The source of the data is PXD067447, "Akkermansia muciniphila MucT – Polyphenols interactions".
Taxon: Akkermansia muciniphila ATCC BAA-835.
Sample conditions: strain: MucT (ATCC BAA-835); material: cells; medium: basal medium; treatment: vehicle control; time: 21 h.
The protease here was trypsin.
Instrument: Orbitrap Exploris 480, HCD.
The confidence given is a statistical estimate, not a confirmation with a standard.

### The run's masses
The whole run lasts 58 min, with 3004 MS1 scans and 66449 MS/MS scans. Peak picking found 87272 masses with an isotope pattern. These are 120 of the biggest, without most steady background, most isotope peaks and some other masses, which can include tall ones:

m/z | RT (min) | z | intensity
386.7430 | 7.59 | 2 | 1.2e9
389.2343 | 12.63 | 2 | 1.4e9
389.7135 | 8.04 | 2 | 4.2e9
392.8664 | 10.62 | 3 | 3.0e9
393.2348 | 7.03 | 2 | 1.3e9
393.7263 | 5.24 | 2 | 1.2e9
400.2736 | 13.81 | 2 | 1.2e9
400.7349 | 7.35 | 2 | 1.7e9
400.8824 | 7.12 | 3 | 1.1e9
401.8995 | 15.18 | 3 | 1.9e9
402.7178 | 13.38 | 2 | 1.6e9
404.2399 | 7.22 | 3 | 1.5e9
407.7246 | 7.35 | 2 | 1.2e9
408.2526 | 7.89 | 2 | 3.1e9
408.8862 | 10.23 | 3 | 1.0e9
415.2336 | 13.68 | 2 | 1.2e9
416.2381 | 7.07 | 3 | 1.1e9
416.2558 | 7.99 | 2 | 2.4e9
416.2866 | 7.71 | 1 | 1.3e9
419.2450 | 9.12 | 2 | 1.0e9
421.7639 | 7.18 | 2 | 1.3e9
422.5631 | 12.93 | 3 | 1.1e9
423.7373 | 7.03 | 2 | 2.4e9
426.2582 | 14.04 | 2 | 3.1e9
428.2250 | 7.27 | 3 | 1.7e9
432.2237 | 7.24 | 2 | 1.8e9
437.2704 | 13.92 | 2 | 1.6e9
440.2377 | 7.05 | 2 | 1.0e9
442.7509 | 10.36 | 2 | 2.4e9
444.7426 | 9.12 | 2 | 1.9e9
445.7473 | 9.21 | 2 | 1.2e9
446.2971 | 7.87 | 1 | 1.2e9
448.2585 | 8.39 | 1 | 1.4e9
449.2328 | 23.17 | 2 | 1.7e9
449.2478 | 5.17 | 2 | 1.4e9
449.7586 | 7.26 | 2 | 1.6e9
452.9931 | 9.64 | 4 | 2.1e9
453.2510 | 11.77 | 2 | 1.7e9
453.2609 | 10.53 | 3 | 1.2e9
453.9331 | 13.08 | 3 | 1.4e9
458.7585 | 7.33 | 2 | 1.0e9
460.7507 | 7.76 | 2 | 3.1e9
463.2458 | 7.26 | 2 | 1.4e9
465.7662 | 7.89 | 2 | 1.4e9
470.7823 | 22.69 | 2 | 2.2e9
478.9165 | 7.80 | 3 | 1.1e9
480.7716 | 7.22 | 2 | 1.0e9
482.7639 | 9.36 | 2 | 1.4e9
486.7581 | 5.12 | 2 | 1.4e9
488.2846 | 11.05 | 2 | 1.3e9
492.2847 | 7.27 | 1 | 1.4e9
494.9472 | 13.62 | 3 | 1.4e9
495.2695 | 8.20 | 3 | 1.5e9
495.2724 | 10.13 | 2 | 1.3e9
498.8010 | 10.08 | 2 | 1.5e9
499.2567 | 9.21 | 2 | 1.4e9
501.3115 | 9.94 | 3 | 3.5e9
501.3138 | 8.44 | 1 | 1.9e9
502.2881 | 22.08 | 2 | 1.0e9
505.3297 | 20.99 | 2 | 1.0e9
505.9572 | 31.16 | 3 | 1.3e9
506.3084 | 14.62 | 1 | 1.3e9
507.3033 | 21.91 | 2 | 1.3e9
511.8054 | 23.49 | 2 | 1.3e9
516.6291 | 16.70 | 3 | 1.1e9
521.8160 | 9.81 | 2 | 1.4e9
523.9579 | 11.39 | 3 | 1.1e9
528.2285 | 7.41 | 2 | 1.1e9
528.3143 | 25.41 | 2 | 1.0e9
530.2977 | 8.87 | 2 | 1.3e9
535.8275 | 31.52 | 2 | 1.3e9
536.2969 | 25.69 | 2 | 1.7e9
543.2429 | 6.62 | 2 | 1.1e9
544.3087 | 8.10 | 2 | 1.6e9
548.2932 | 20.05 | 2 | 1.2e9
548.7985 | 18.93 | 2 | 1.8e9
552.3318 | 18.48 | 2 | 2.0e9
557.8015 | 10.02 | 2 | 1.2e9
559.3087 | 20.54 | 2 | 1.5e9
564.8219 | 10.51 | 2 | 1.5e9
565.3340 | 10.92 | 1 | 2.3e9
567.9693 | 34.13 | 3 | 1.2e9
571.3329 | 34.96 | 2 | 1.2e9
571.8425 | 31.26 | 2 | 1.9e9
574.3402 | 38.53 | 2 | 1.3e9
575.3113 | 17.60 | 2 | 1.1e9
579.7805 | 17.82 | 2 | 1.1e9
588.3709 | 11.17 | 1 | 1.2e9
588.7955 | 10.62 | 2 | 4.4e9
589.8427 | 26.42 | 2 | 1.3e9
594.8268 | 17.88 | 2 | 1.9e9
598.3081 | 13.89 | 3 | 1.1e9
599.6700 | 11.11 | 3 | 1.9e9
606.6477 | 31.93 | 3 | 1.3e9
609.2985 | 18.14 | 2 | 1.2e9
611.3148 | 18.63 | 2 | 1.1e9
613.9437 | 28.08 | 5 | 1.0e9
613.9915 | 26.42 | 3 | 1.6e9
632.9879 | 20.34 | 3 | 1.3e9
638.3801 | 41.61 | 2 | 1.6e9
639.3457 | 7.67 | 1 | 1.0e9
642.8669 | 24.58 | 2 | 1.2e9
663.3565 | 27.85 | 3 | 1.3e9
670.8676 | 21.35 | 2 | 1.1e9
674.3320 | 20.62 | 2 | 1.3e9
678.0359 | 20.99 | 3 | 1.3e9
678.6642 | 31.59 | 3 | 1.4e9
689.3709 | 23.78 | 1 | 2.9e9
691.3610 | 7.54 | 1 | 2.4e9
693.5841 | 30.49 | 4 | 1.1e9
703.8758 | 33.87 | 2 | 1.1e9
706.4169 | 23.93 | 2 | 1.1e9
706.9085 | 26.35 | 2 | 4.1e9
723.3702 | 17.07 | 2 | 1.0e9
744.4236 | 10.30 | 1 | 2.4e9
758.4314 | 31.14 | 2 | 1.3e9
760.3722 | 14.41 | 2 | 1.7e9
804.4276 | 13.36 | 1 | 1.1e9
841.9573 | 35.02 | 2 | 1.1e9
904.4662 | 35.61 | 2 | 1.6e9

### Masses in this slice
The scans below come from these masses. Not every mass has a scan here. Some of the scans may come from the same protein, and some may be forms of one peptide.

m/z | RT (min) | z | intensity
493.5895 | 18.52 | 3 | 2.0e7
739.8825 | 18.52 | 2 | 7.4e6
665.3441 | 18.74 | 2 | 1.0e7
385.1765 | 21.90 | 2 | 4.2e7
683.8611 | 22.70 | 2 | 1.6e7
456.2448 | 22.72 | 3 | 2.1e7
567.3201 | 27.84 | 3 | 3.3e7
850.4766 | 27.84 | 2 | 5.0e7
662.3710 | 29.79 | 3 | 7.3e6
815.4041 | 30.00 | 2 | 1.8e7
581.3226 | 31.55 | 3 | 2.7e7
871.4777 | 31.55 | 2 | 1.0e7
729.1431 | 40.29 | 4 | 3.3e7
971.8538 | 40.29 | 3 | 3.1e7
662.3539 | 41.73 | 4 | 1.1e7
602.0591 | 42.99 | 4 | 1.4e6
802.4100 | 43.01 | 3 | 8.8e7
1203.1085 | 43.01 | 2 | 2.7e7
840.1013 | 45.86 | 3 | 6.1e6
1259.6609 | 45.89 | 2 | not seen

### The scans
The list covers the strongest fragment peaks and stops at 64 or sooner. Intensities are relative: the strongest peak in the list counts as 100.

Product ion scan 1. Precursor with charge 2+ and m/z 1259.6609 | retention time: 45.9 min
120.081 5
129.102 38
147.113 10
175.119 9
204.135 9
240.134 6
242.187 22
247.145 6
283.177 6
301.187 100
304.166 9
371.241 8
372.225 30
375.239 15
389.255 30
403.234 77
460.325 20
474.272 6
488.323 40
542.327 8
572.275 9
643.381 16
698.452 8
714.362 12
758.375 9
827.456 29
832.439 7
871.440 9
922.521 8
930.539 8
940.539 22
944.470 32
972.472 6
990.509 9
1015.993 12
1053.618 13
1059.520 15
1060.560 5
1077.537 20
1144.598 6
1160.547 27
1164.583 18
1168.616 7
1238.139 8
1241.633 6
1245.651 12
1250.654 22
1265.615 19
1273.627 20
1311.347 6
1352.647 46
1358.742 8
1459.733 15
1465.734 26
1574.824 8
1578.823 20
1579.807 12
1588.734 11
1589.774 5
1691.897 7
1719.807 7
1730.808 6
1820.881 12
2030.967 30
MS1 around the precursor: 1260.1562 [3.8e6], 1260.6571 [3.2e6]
Peak labels:
301.187	y3
488.323	b4
129.102	y1-H2O
944.470	y10
2030.967	y19
389.255	b3
372.225	y4
1160.547	y12
1250.654	prec-H2O^2
242.187	b2
1273.627	y13
460.325	a4
643.381	y7
375.239	internal KFV
1459.733	y14
1015.993	y19^2
1245.651	b10
1588.734	y15
147.113	y1
572.275	internal PITME
204.135	y2
1358.742	b11
371.241	b3-H2O
698.452	b6
542.327	y6
1574.824	b13
930.539	b8
1719.807	y16
247.145	internal FV
283.177	y3-H2O
120.081	immonium F
Rank 1: LKFVPITMEWLTDGEDTGLAPGK
Assignment confidence: good
Next best: none
Probably co-isolated: ILLTEQEILLSTSSGTGLMEGAVR, charge 2, m/z 1259.68; its peaks: y1 175.119, b7 827.456, y8 832.439, b8 940.539, y10 990.509, b9 1053.618, y11 1077.537, y13 1265.615, y14 1352.647, y15 1465.734, y16 1578.823, y17 1691.897

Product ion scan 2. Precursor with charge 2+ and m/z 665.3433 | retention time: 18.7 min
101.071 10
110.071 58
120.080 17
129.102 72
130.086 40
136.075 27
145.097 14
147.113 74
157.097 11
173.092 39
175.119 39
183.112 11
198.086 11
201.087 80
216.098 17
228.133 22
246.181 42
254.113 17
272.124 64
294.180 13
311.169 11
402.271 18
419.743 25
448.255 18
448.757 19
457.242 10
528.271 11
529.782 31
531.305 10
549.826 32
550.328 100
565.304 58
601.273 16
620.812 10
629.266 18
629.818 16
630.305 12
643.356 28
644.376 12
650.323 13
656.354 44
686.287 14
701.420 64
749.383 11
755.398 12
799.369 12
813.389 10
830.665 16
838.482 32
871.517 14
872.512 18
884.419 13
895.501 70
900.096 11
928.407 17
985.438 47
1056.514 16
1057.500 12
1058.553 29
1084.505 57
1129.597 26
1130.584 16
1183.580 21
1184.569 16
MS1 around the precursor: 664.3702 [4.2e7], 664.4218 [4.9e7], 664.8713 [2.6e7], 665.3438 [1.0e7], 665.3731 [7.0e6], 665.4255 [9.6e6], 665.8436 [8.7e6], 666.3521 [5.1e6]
Peak labels:
201.087	b2
147.113	y1
129.102	y1-H2O
895.501	y9
272.124	b3
701.420	y7
565.304	y11^2
110.071	immonium H
1084.505	b11
985.438	b10
246.181	y2
130.086	y1-NH3
173.092	a2
838.482	y8
529.782	y10^2
1058.553	y10
136.075	immonium Y
1129.597	y11
419.743	y8^2
1183.580	b12
448.757	y9^2 M+1
629.266	b6
402.271	y4
448.255	y9^2
928.407	b9
254.113	b3-H2O
629.818	y12^2
601.273	a6
1056.514	a11
686.287	b7
799.369	b8
157.097	internal GV
620.812	y12-H2O^2
Rank 1: AEAYGHGLEGVVK
Assignment confidence: firm
Next best: none

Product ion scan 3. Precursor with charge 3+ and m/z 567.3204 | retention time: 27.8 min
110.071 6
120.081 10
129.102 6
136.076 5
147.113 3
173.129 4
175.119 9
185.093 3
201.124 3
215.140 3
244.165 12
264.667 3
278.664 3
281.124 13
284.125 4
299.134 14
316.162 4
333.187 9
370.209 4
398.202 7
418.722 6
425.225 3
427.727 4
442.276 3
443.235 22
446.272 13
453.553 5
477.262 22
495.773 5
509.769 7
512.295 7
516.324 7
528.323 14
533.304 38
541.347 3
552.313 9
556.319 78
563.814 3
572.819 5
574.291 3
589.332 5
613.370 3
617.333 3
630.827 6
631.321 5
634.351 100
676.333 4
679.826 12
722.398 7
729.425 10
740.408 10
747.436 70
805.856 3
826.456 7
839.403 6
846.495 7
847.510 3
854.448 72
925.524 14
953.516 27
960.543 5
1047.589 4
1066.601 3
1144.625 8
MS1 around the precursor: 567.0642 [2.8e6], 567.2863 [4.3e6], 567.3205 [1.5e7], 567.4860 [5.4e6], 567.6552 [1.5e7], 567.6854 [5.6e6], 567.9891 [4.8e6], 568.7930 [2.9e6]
Peak labels:
634.351	y6
556.319	b5
854.448	b8
747.436	y7
533.304	y5
953.516	b9
477.262	b9^2
443.235	b4
299.134	internal PSN
925.524	a9
528.323	a5
446.272	y4
281.124	internal PSN-H2O
740.408	b7
729.425	y7-H2O
333.187	y3
175.119	y1
1144.625	y11
398.202	internal PSNV
722.398	b7-H2O
846.495	y8
826.456	a8
418.722	b8-H2O^2
960.543	y9
572.819	y11^2
427.727	b8^2
316.162	y3-NH3
173.129	internal SI-CO
201.124	internal SI
1066.601	b10
563.814	y11-H2O^2
278.664	b5^2
185.093	internal PS
215.140	internal TI
425.225	b4-H2O
Rank 1: RANTIPSNVLTSISAR
Assignment confidence: firm
Next best: none

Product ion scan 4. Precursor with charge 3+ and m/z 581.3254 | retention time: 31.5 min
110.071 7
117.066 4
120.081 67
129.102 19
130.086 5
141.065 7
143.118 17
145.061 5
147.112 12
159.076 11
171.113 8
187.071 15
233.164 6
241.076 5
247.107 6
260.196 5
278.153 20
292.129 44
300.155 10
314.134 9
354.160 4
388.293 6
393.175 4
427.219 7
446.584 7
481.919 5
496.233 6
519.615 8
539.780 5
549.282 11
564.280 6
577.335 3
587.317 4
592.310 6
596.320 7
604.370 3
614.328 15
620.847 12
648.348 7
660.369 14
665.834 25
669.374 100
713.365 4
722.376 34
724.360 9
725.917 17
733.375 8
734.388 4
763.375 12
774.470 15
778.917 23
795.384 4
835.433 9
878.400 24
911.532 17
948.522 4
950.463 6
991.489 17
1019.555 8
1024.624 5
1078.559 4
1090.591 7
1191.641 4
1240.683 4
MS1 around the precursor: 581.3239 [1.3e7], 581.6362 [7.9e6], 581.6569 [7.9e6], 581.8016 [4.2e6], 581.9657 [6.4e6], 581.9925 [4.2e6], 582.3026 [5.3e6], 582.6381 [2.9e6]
Peak labels:
669.374	y12^2
120.081	immonium F
292.129	b3
129.102	y1-H2O
143.118	internal GL-CO
725.917	y13^2
911.532	y8
774.470	y7
660.369	y12-H2O^2
620.847	y11^2
147.112	y1
314.134	internal PSE
733.375	b14-NH3^2
171.113	internal GL
110.071	immonium H
427.219	internal LPSE
950.463	b9-H2O
388.293	y3
564.280	internal PSELH
145.061	b2
130.086	y1-NH3
260.196	y2
1240.683	y11
117.066	a2
577.335	y10^2
604.370	y5
Rank 1: SGFLPSELHGLTDKLK
Assignment confidence: good
Next best: none

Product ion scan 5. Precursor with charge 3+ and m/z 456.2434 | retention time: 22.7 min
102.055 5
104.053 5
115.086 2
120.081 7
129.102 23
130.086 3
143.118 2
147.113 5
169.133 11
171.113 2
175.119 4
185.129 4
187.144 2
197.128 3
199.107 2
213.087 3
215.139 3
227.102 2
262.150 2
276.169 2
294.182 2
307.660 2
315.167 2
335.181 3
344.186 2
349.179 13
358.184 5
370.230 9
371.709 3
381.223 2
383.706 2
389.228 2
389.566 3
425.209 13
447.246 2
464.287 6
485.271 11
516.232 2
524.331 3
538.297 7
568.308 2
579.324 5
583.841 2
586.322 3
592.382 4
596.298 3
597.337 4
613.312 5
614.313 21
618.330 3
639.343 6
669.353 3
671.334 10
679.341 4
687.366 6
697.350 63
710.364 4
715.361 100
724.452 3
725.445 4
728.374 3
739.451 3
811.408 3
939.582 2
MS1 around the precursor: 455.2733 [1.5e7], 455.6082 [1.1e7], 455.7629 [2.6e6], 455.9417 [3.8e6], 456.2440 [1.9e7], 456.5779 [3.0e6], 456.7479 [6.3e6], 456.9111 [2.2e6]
Peak labels:
425.209	y3
538.297	y4
639.343	y5
579.324	b5-H2O
104.053	immonium M
102.055	a1
597.337	b5
175.119	y1
710.364	b6-H2O
728.374	b6
215.139	a2
811.408	b7-H2O
262.150	y2
381.223	b3-H2O
Rank 1: ELRPTMTLYSR
Assignment confidence: good
Next best: none

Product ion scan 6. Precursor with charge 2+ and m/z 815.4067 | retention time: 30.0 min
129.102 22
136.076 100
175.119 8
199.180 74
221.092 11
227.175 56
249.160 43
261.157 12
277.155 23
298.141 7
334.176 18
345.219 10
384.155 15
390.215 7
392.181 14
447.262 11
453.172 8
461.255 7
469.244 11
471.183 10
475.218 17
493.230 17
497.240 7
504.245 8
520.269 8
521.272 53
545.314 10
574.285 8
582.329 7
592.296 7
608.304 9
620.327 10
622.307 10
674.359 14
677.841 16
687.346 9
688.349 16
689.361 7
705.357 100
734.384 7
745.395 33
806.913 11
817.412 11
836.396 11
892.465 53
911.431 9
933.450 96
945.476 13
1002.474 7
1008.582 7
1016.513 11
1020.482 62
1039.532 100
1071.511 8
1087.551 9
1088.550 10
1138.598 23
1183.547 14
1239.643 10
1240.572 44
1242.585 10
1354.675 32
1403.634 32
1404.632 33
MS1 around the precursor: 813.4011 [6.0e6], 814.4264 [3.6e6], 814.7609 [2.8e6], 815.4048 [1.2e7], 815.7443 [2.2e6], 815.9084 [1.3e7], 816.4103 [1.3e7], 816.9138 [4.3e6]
Peak labels:
136.076	immonium Y
705.357	y6
933.450	y8
199.180	a2
1020.482	y9
227.175	b2
521.272	y4
1240.572	y11
249.160	internal LY-CO
1404.632	y12 M+1
1403.634	y12
277.155	internal LY
129.102	y1-H2O
334.176	internal LYG
384.155	internal YGY
1183.547	y10
261.157	y2
221.092	internal YG
836.396	y7
447.262	b4
608.304	y5
687.346	y6-H2O
504.245	y4-NH3
1002.474	y9-H2O
497.240	internal LYGY
Rank 1: ILYGYSPMPSPYNK
Assignment confidence: firm
Next best: none

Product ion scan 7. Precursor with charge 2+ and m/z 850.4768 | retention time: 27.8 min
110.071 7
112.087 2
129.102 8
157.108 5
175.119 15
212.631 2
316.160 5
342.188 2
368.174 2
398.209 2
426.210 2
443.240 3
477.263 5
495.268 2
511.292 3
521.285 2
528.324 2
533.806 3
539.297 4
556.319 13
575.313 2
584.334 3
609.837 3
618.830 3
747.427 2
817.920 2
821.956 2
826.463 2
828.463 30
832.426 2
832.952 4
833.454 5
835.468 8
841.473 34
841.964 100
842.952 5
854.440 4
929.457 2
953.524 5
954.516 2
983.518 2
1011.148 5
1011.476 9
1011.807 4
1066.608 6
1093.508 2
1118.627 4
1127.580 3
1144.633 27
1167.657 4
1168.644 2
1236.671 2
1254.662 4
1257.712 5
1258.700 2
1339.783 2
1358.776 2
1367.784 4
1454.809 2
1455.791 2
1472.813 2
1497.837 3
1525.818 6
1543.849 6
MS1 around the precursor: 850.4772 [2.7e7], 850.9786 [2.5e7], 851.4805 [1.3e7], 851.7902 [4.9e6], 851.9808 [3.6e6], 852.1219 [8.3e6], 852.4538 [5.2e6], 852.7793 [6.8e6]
The same neutral mass as scan 3, at another charge and at about the same time. The peaks in common include scan 3's b5, b8, b9, b9^2, b10, y1, y7 and y11.
Peak labels:
841.964	prec-NH3^2
841.473	prec-H2O^2
1144.633	y11
175.119	y1
556.319	b5
1525.818	b15
1066.608	b10
1543.849	y15
157.108	y1-H2O
316.160	y3-NH3
953.524	b9
1257.712	y12
477.263	b9^2
854.440	b8
539.297	b5-NH3
1254.662	b12
1367.784	b13
1167.657	b11
511.292	internal PSNVL
443.240	b4
1497.837	a15
618.830	b12-H2O^2
584.334	b11^2
533.806	b10^2
528.324	a5
426.210	b4-NH3
1472.813	y14
1454.809	b14
1455.791	y14-NH3
575.313	b11-H2O^2
747.427	y7
1358.776	y13
112.087	immonium R-NH3
1236.671	b12-H2O
342.188	b3
Rank 1: RANTIPSNVLTSISAR
Assignment confidence: firm
Next best: none

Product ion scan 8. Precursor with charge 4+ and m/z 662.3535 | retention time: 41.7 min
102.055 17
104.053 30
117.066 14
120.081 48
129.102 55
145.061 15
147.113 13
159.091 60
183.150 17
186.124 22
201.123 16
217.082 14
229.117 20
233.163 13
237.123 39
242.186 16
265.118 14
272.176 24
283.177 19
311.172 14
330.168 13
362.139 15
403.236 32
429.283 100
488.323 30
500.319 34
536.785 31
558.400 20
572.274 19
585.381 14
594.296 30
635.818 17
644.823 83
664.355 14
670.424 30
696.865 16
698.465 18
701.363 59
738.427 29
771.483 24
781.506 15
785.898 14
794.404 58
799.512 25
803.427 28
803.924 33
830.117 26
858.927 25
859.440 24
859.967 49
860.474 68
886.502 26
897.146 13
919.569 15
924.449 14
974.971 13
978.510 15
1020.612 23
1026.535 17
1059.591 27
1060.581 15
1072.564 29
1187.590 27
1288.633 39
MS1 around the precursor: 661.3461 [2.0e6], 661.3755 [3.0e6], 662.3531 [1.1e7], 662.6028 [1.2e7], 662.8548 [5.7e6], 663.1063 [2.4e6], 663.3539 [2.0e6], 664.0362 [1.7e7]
Relative to scan 1, the neutral mass is about 128.08 Da heavier. Shared peaks include scan 1's b2, b4, b6 and y1. Shifted by that mass: scan 1's y10 to 1072.564 (y11 here), y12 to 1288.633 (y13 here).
Peak labels:
429.283	y4
644.823	y13^2
159.091	immonium W
701.363	y14^2
794.404	y15^2
129.102	y1-H2O
120.081	immonium F
1288.633	y13
500.319	y5
536.785	y11^2
670.424	y7
104.053	immonium M
594.296	y12^2
488.323	b4
1072.564	y11
1187.590	y12
1059.591	b9
886.502	y9
799.512	b7
858.927	y16^2
186.124	b3-H2O^2
572.274	internal PITME
283.177	internal PGK
698.465	b6
102.055	immonium E
635.818	y13-H2O^2
242.186	b2
362.139	internal TME
585.381	b5
217.082	internal TD
924.449	y17^2
785.898	y15-NH3^2
147.113	y1
974.971	y18^2
330.168	internal LTD
Rank 1: LKFVPITMEWLTDGEDTGLAPGKK
Assignment confidence: firm
Next best: none

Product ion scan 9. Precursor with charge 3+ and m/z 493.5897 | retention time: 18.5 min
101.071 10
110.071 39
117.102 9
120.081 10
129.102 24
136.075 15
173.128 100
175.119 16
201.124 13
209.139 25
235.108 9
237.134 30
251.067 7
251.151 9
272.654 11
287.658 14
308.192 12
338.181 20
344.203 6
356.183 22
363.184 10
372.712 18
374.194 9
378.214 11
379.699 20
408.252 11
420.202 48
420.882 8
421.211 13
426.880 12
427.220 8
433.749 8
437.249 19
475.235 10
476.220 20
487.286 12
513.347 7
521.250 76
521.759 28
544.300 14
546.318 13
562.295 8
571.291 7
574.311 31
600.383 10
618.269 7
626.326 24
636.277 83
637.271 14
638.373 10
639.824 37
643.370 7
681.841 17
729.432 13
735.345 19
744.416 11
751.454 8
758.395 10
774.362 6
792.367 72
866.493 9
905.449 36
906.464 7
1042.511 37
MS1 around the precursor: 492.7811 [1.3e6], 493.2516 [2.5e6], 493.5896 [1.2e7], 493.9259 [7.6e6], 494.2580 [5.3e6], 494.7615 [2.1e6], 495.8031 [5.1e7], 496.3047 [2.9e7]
Peak labels:
173.128	a2
636.277	y6
521.250	y5
792.367	y8
420.202	y4
110.071	immonium H
639.824	y12^2
1042.511	y10
905.449	y9
574.311	b5
237.134	internal VH
521.759	y10^2
209.139	internal VH-CO
338.181	b3
437.249	b4
735.345	y7
372.712	b7^2
175.119	y1
287.658	b5^2
546.318	a5
201.124	b2
744.416	b7
363.184	y3
251.151	internal HL
374.194	internal HVH
562.295	y11-H2O^2
618.269	y6-H2O
571.291	y11^2
774.362	y8-H2O
344.203	b6^2
Rank 1: TVHVHLGVDTGMGR
Assignment confidence: firm
Next best: none

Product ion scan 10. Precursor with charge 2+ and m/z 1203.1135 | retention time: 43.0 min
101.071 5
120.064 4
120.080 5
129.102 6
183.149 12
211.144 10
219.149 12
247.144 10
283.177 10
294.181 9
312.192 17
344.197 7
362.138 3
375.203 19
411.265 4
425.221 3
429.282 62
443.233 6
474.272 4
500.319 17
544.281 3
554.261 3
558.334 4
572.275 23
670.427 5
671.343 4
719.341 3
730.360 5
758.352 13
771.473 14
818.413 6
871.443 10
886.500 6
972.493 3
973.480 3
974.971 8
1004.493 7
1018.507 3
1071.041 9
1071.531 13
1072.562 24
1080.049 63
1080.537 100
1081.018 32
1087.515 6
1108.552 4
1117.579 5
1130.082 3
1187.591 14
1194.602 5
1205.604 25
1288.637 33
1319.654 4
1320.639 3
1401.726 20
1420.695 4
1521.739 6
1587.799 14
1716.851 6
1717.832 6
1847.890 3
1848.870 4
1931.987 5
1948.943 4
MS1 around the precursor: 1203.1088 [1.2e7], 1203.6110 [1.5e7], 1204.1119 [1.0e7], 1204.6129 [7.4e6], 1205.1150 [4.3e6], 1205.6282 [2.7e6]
Compared with scan 8, this peptide measures about 241.17 Da lighter. The peaks in common include scan 8's y4, y5, y7, y9, y11, y12, y13 and y18^2. Shifted by that mass: scan 8's b4 to 247.144 (b2 here), b7 to 558.334 (b5 here), b9 to 818.413 (b7 here).
Peak labels:
1080.049	y20^2
429.282	y4
1288.637	y13
1072.562	y11
572.275	internal PITME
1401.726	y14
500.319	y5
312.192	internal PIT
1187.591	y12
1587.799	y15
771.473	y8
1071.531	y20-NH3^2
758.352	internal PITMEW
219.149	a2
183.149	internal PI-CO
247.144	b2
283.177	internal PGK
211.144	internal PI
294.181	internal PIT-H2O
1071.041	y20-H2O^2
974.971	y18^2
1004.493	b8
344.197	b3
886.500	y9
818.413	b7
129.102	y1-H2O
1716.851	y16
443.233	internal PITM
120.080	immonium F
670.427	y7
1194.602	prec-NH3^2
1117.579	b9
558.334	b5
1948.943	y18
1847.890	y17
362.138	internal TME
Rank 1: FVPITMEWLTDGEDTGLAPGKK
Assignment confidence: firm
Next best: none

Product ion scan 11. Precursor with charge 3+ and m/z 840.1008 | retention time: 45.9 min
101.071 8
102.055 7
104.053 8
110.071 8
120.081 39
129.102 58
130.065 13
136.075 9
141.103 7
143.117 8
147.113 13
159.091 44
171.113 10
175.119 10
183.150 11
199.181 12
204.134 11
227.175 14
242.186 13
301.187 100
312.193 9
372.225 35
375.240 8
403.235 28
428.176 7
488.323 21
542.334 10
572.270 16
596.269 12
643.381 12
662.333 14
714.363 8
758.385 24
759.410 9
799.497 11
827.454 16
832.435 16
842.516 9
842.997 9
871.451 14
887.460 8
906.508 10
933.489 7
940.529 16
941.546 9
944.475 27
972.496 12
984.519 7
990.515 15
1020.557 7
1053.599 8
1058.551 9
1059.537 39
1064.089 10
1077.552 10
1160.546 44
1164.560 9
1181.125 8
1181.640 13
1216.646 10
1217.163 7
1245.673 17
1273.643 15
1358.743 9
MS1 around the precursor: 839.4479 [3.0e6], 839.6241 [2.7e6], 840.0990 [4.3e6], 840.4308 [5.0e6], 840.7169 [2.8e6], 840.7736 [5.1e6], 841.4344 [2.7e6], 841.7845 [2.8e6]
The same neutral mass as scan 1, at another charge and at about the same time. Shared peaks include that scan's y2, y3, y4, y6, y7, y10, y12 and y13.
Peak labels:
301.187	y3
129.102	y1-H2O
1160.546	y12
159.091	immonium W
120.081	immonium F
372.225	y4
944.475	y10
488.323	b4
1245.673	b10
572.270	y12-NH3^2
1273.643	y13
147.113	y1
242.186	b2
643.381	y7
204.134	y2
799.497	b7
542.334	y6
171.113	internal GL
1358.743	b11
312.193	internal PIT
375.240	internal KFV
104.053	immonium M
143.117	internal GL-CO
887.460	y9
102.055	immonium E
Rank 1: LKFVPITMEWLTDGEDTGLAPGK
Assignment confidence: firm
Next best: none
Probably co-isolated: ILLTEQEILLSTSSGTGLMEGAVR, charge 3, m/z 840.12; its peaks: y1 175.119, b2 227.175, y6 662.333, b7 827.454, y8 832.435, y9 933.489

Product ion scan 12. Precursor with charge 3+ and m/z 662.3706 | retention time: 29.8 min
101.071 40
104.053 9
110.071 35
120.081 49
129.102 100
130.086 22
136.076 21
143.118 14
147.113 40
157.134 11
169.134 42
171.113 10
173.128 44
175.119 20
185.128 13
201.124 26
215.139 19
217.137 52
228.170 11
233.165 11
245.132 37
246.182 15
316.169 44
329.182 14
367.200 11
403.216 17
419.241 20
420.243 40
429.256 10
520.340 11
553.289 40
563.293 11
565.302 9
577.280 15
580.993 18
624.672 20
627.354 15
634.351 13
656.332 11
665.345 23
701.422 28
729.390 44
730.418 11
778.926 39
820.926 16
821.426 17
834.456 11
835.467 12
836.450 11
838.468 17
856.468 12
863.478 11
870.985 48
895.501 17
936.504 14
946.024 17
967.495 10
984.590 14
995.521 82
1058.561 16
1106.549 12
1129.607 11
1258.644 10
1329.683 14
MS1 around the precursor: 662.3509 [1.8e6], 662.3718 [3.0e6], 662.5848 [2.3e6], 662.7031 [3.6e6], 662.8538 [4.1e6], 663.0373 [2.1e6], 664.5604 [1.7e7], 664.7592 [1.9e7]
Relative to scan 2, the neutral mass is about 655.42 Da heavier. Recurring here: that scan's y1, y2, y7, y9, y10, y11 and y11^2.
Peak labels:
129.102	y1-H2O
217.137	a2
870.985	y17^2
729.390	y14^2
316.169	b3
173.128	y3^2
420.243	b8-NH3^2
147.113	y1
778.926	y15^2
245.132	b2
110.071	immonium H
701.422	y7
665.345	y13^2
130.086	y1-NH3
136.076	immonium Y
624.672	y18^3
580.993	y17^3
895.501	y9
821.426	b16^2 M+1
1058.561	y10
820.926	b16^2
246.182	y2
936.504	y18^2
1329.683	y13
143.118	internal GL-CO
185.128	internal AI
835.467	y16^2
157.134	internal AI-CO
656.332	y13-H2O^2
228.170	y2-H2O
1129.607	y11
171.113	internal GL
429.256	b4
1258.644	y12
104.053	immonium M
565.302	y11^2
Rank 1: LMAIVKAEAYGHGLEGVVK
Assignment confidence: firm
Next best: none
Probably co-isolated: TVQPGDVFIGYK, charge 2, m/z 662.35; its peaks: b2 201.124, b3 329.182, y3 367.200, y5 627.354, y9 995.521

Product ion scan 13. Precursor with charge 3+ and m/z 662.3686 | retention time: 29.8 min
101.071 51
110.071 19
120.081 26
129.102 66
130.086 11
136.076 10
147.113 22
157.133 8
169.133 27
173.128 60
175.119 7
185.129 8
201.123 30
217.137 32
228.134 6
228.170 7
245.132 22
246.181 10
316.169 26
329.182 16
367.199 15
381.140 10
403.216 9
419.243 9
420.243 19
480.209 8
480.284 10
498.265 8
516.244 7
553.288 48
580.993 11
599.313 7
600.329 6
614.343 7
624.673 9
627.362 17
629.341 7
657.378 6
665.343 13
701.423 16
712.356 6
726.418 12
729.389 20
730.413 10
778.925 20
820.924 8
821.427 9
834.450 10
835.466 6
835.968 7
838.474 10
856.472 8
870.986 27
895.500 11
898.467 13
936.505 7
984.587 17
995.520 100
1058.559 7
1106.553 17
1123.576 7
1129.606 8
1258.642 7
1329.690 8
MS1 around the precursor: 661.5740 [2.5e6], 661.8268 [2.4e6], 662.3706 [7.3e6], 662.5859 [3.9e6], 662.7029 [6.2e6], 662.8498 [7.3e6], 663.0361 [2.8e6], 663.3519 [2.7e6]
Same precursor as scan 12 and at about the same time. Recurring here: scan 12's y13^2, y14^2, y15^2, y16^2, y17^2, y17^3, y18^2 and y18^3.
Peak labels:
129.102	y1-H2O
173.128	y3^2
217.137	a2
870.986	y17^2
316.169	b3
147.113	y1
245.132	b2
729.389	y14^2
778.925	y15^2
110.071	immonium H
701.423	y7
665.343	y13^2
130.086	y1-NH3
895.500	y9
580.993	y17^3
136.076	immonium Y
838.474	y8
246.181	y2
821.427	b16^2 M+1
624.673	y18^3
1129.606	y11
820.924	b16^2
1329.690	y13
1058.559	y10
835.968	y16^2 M+1
228.170	y2-H2O
1258.642	y12
936.505	y18^2
835.466	y16^2
Rank 1: LMAIVKAEAYGHGLEGVVK
Assignment confidence: firm
Next best: none
Probably co-isolated: TVQPGDVFIGYK, charge 2, m/z 662.35; its peaks: b2 201.123, b3 329.182, y3 367.199, y4 480.284, y6 726.418, y8 898.467, y9 995.520, y10 1123.576

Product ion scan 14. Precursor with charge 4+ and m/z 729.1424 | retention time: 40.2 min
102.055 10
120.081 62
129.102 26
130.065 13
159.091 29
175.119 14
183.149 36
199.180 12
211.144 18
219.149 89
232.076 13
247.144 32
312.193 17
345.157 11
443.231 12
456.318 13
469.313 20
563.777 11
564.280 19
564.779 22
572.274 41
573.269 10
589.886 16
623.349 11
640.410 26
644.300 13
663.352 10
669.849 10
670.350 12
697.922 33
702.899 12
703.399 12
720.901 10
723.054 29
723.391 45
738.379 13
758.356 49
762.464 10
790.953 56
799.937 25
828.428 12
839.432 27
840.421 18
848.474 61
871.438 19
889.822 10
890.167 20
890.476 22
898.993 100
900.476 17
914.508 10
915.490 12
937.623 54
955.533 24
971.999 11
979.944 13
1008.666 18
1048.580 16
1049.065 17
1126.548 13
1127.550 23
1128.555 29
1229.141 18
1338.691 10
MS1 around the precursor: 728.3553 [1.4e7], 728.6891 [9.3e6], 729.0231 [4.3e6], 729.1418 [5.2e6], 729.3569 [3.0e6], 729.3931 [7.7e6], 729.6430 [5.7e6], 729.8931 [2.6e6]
Relative to scan 10, the neutral mass is about 508.33 Da heavier. Recurring here: that scan's b2. Moved by the same mass, divided by the ion's charge: that scan's y4 to 937.623 (y9 here), y5 to 1008.666 (y10 here), y18^2 to 1229.141 (y23^2 here).
Peak labels:
898.993	y18^2
219.149	a2
120.081	immonium F
848.474	y17^2
790.953	y16^2
937.623	y9
758.356	internal PITMEW
572.274	internal PITME
183.149	internal PI-CO
697.922	y14^2
247.144	b2
159.091	immonium W
640.410	y13^2
129.102	y1-H2O
955.533	y19^2
890.476	y18-NH3^2
469.313	y9^2
1008.666	y10
211.144	internal PI
1229.141	y23^2
312.193	internal PIT
589.886	y12^2
1048.580	y20^2
456.318	y4
443.231	internal PITM
102.055	immonium E
Rank 1: FVPITMEWLTDGEDTGLAPGKKAPVLK
Assignment confidence: firm
Next best: none

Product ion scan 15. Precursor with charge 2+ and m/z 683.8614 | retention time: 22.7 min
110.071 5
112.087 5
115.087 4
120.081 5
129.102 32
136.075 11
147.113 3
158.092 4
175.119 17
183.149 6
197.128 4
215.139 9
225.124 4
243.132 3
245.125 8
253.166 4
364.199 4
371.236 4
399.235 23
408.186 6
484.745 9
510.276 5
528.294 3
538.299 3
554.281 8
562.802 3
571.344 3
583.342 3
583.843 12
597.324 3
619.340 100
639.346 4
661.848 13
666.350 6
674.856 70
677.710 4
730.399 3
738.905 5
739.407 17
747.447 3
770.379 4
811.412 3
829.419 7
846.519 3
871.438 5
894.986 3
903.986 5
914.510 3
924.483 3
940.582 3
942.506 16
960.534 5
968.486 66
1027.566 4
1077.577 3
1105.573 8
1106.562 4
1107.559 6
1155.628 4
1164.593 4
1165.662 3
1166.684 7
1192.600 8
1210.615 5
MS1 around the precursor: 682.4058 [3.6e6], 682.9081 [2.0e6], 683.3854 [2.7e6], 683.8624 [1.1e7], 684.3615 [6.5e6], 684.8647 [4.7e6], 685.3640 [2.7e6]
Same neutral mass as scan 5, in a different charge state and at about the same time. Shared peaks include that scan's y1, y4 and y5.
Peak labels:
619.340	y10^2
674.856	prec-H2O^2
968.486	y8
399.235	b3
175.119	y1
942.506	b8
136.075	immonium Y
484.745	y8^2
215.139	a2
554.281	y9-NH3^2
1105.573	b9
245.125	y2-NH3
1192.600	b10
829.419	b7
1107.559	y9-NH3
408.186	y3-NH3
112.087	immonium R-NH3
871.438	y7
770.379	y6
639.346	y5
1106.562	y9-H2O
158.092	y1-NH3
225.124	b2-H2O
371.236	a3
914.510	a8
562.802	y9^2
1077.577	a9
924.483	b8-H2O
243.132	b2
538.299	y4
811.412	b7-H2O
Rank 1: ELRPTMTLYSR
Assignment confidence: firm
Next best: none

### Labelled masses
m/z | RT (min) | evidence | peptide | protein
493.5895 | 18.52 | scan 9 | TVHVHLGVDTGMGR | Alanine racemase (B2UN53)
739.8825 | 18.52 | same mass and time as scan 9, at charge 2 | TVHVHLGVDTGMGR | Alanine racemase (B2UN53)
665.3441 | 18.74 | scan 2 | AEAYGHGLEGVVK | Alanine racemase (B2UN53)
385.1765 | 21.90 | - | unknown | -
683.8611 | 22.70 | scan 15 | ELRPTMTLYSR | Alanine racemase (B2UN53)
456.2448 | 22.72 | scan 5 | ELRPTMTLYSR | Alanine racemase (B2UN53)
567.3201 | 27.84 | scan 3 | RANTIPSNVLTSISAR | Alanine racemase (B2UN53)
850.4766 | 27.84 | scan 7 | RANTIPSNVLTSISAR | Alanine racemase (B2UN53)
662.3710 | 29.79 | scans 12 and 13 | LMAIVKAEAYGHGLEGVVK | Alanine racemase (B2UN53)
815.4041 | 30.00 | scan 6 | ILYGYSPMPSPYNK | Alanine racemase (B2UN53)
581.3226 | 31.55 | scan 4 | SGFLPSELHGLTDKLK | Alanine racemase (B2UN53)
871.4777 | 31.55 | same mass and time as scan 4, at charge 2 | SGFLPSELHGLTDKLK | Alanine racemase (B2UN53)
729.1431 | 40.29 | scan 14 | FVPITMEWLTDGEDTGLAPGKKAPVLK | exo-alpha-sialidase (B2UPI5)
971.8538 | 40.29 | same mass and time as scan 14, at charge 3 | FVPITMEWLTDGEDTGLAPGKKAPVLK | exo-alpha-sialidase (B2UPI5)
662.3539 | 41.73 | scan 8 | LKFVPITMEWLTDGEDTGLAPGKK | exo-alpha-sialidase (B2UPI5)
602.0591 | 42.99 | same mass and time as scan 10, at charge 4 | FVPITMEWLTDGEDTGLAPGKK | exo-alpha-sialidase (B2UPI5)
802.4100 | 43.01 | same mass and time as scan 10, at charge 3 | FVPITMEWLTDGEDTGLAPGKK | exo-alpha-sialidase (B2UPI5)
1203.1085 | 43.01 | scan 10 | FVPITMEWLTDGEDTGLAPGKK | exo-alpha-sialidase (B2UPI5)
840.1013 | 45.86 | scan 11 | LKFVPITMEWLTDGEDTGLAPGK | exo-alpha-sialidase (B2UPI5)
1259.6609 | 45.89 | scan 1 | LKFVPITMEWLTDGEDTGLAPGK | exo-alpha-sialidase (B2UPI5)

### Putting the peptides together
- Scans 1, 8, 10, 11 and 14: 4 peptides of exo-alpha-sialidase (Amuc_0625, B2UPI5). These scans cover residues 391-419 of its 419 residues.
- Scans 2, 3, 4, 5, 6, 7, 9, 12, 13 and 15: 7 peptides of Alanine racemase (Amuc_1850, B2UN53). These scans cover residues 34-52, 124-153, 224-248 and 346-361 of its 367 residues.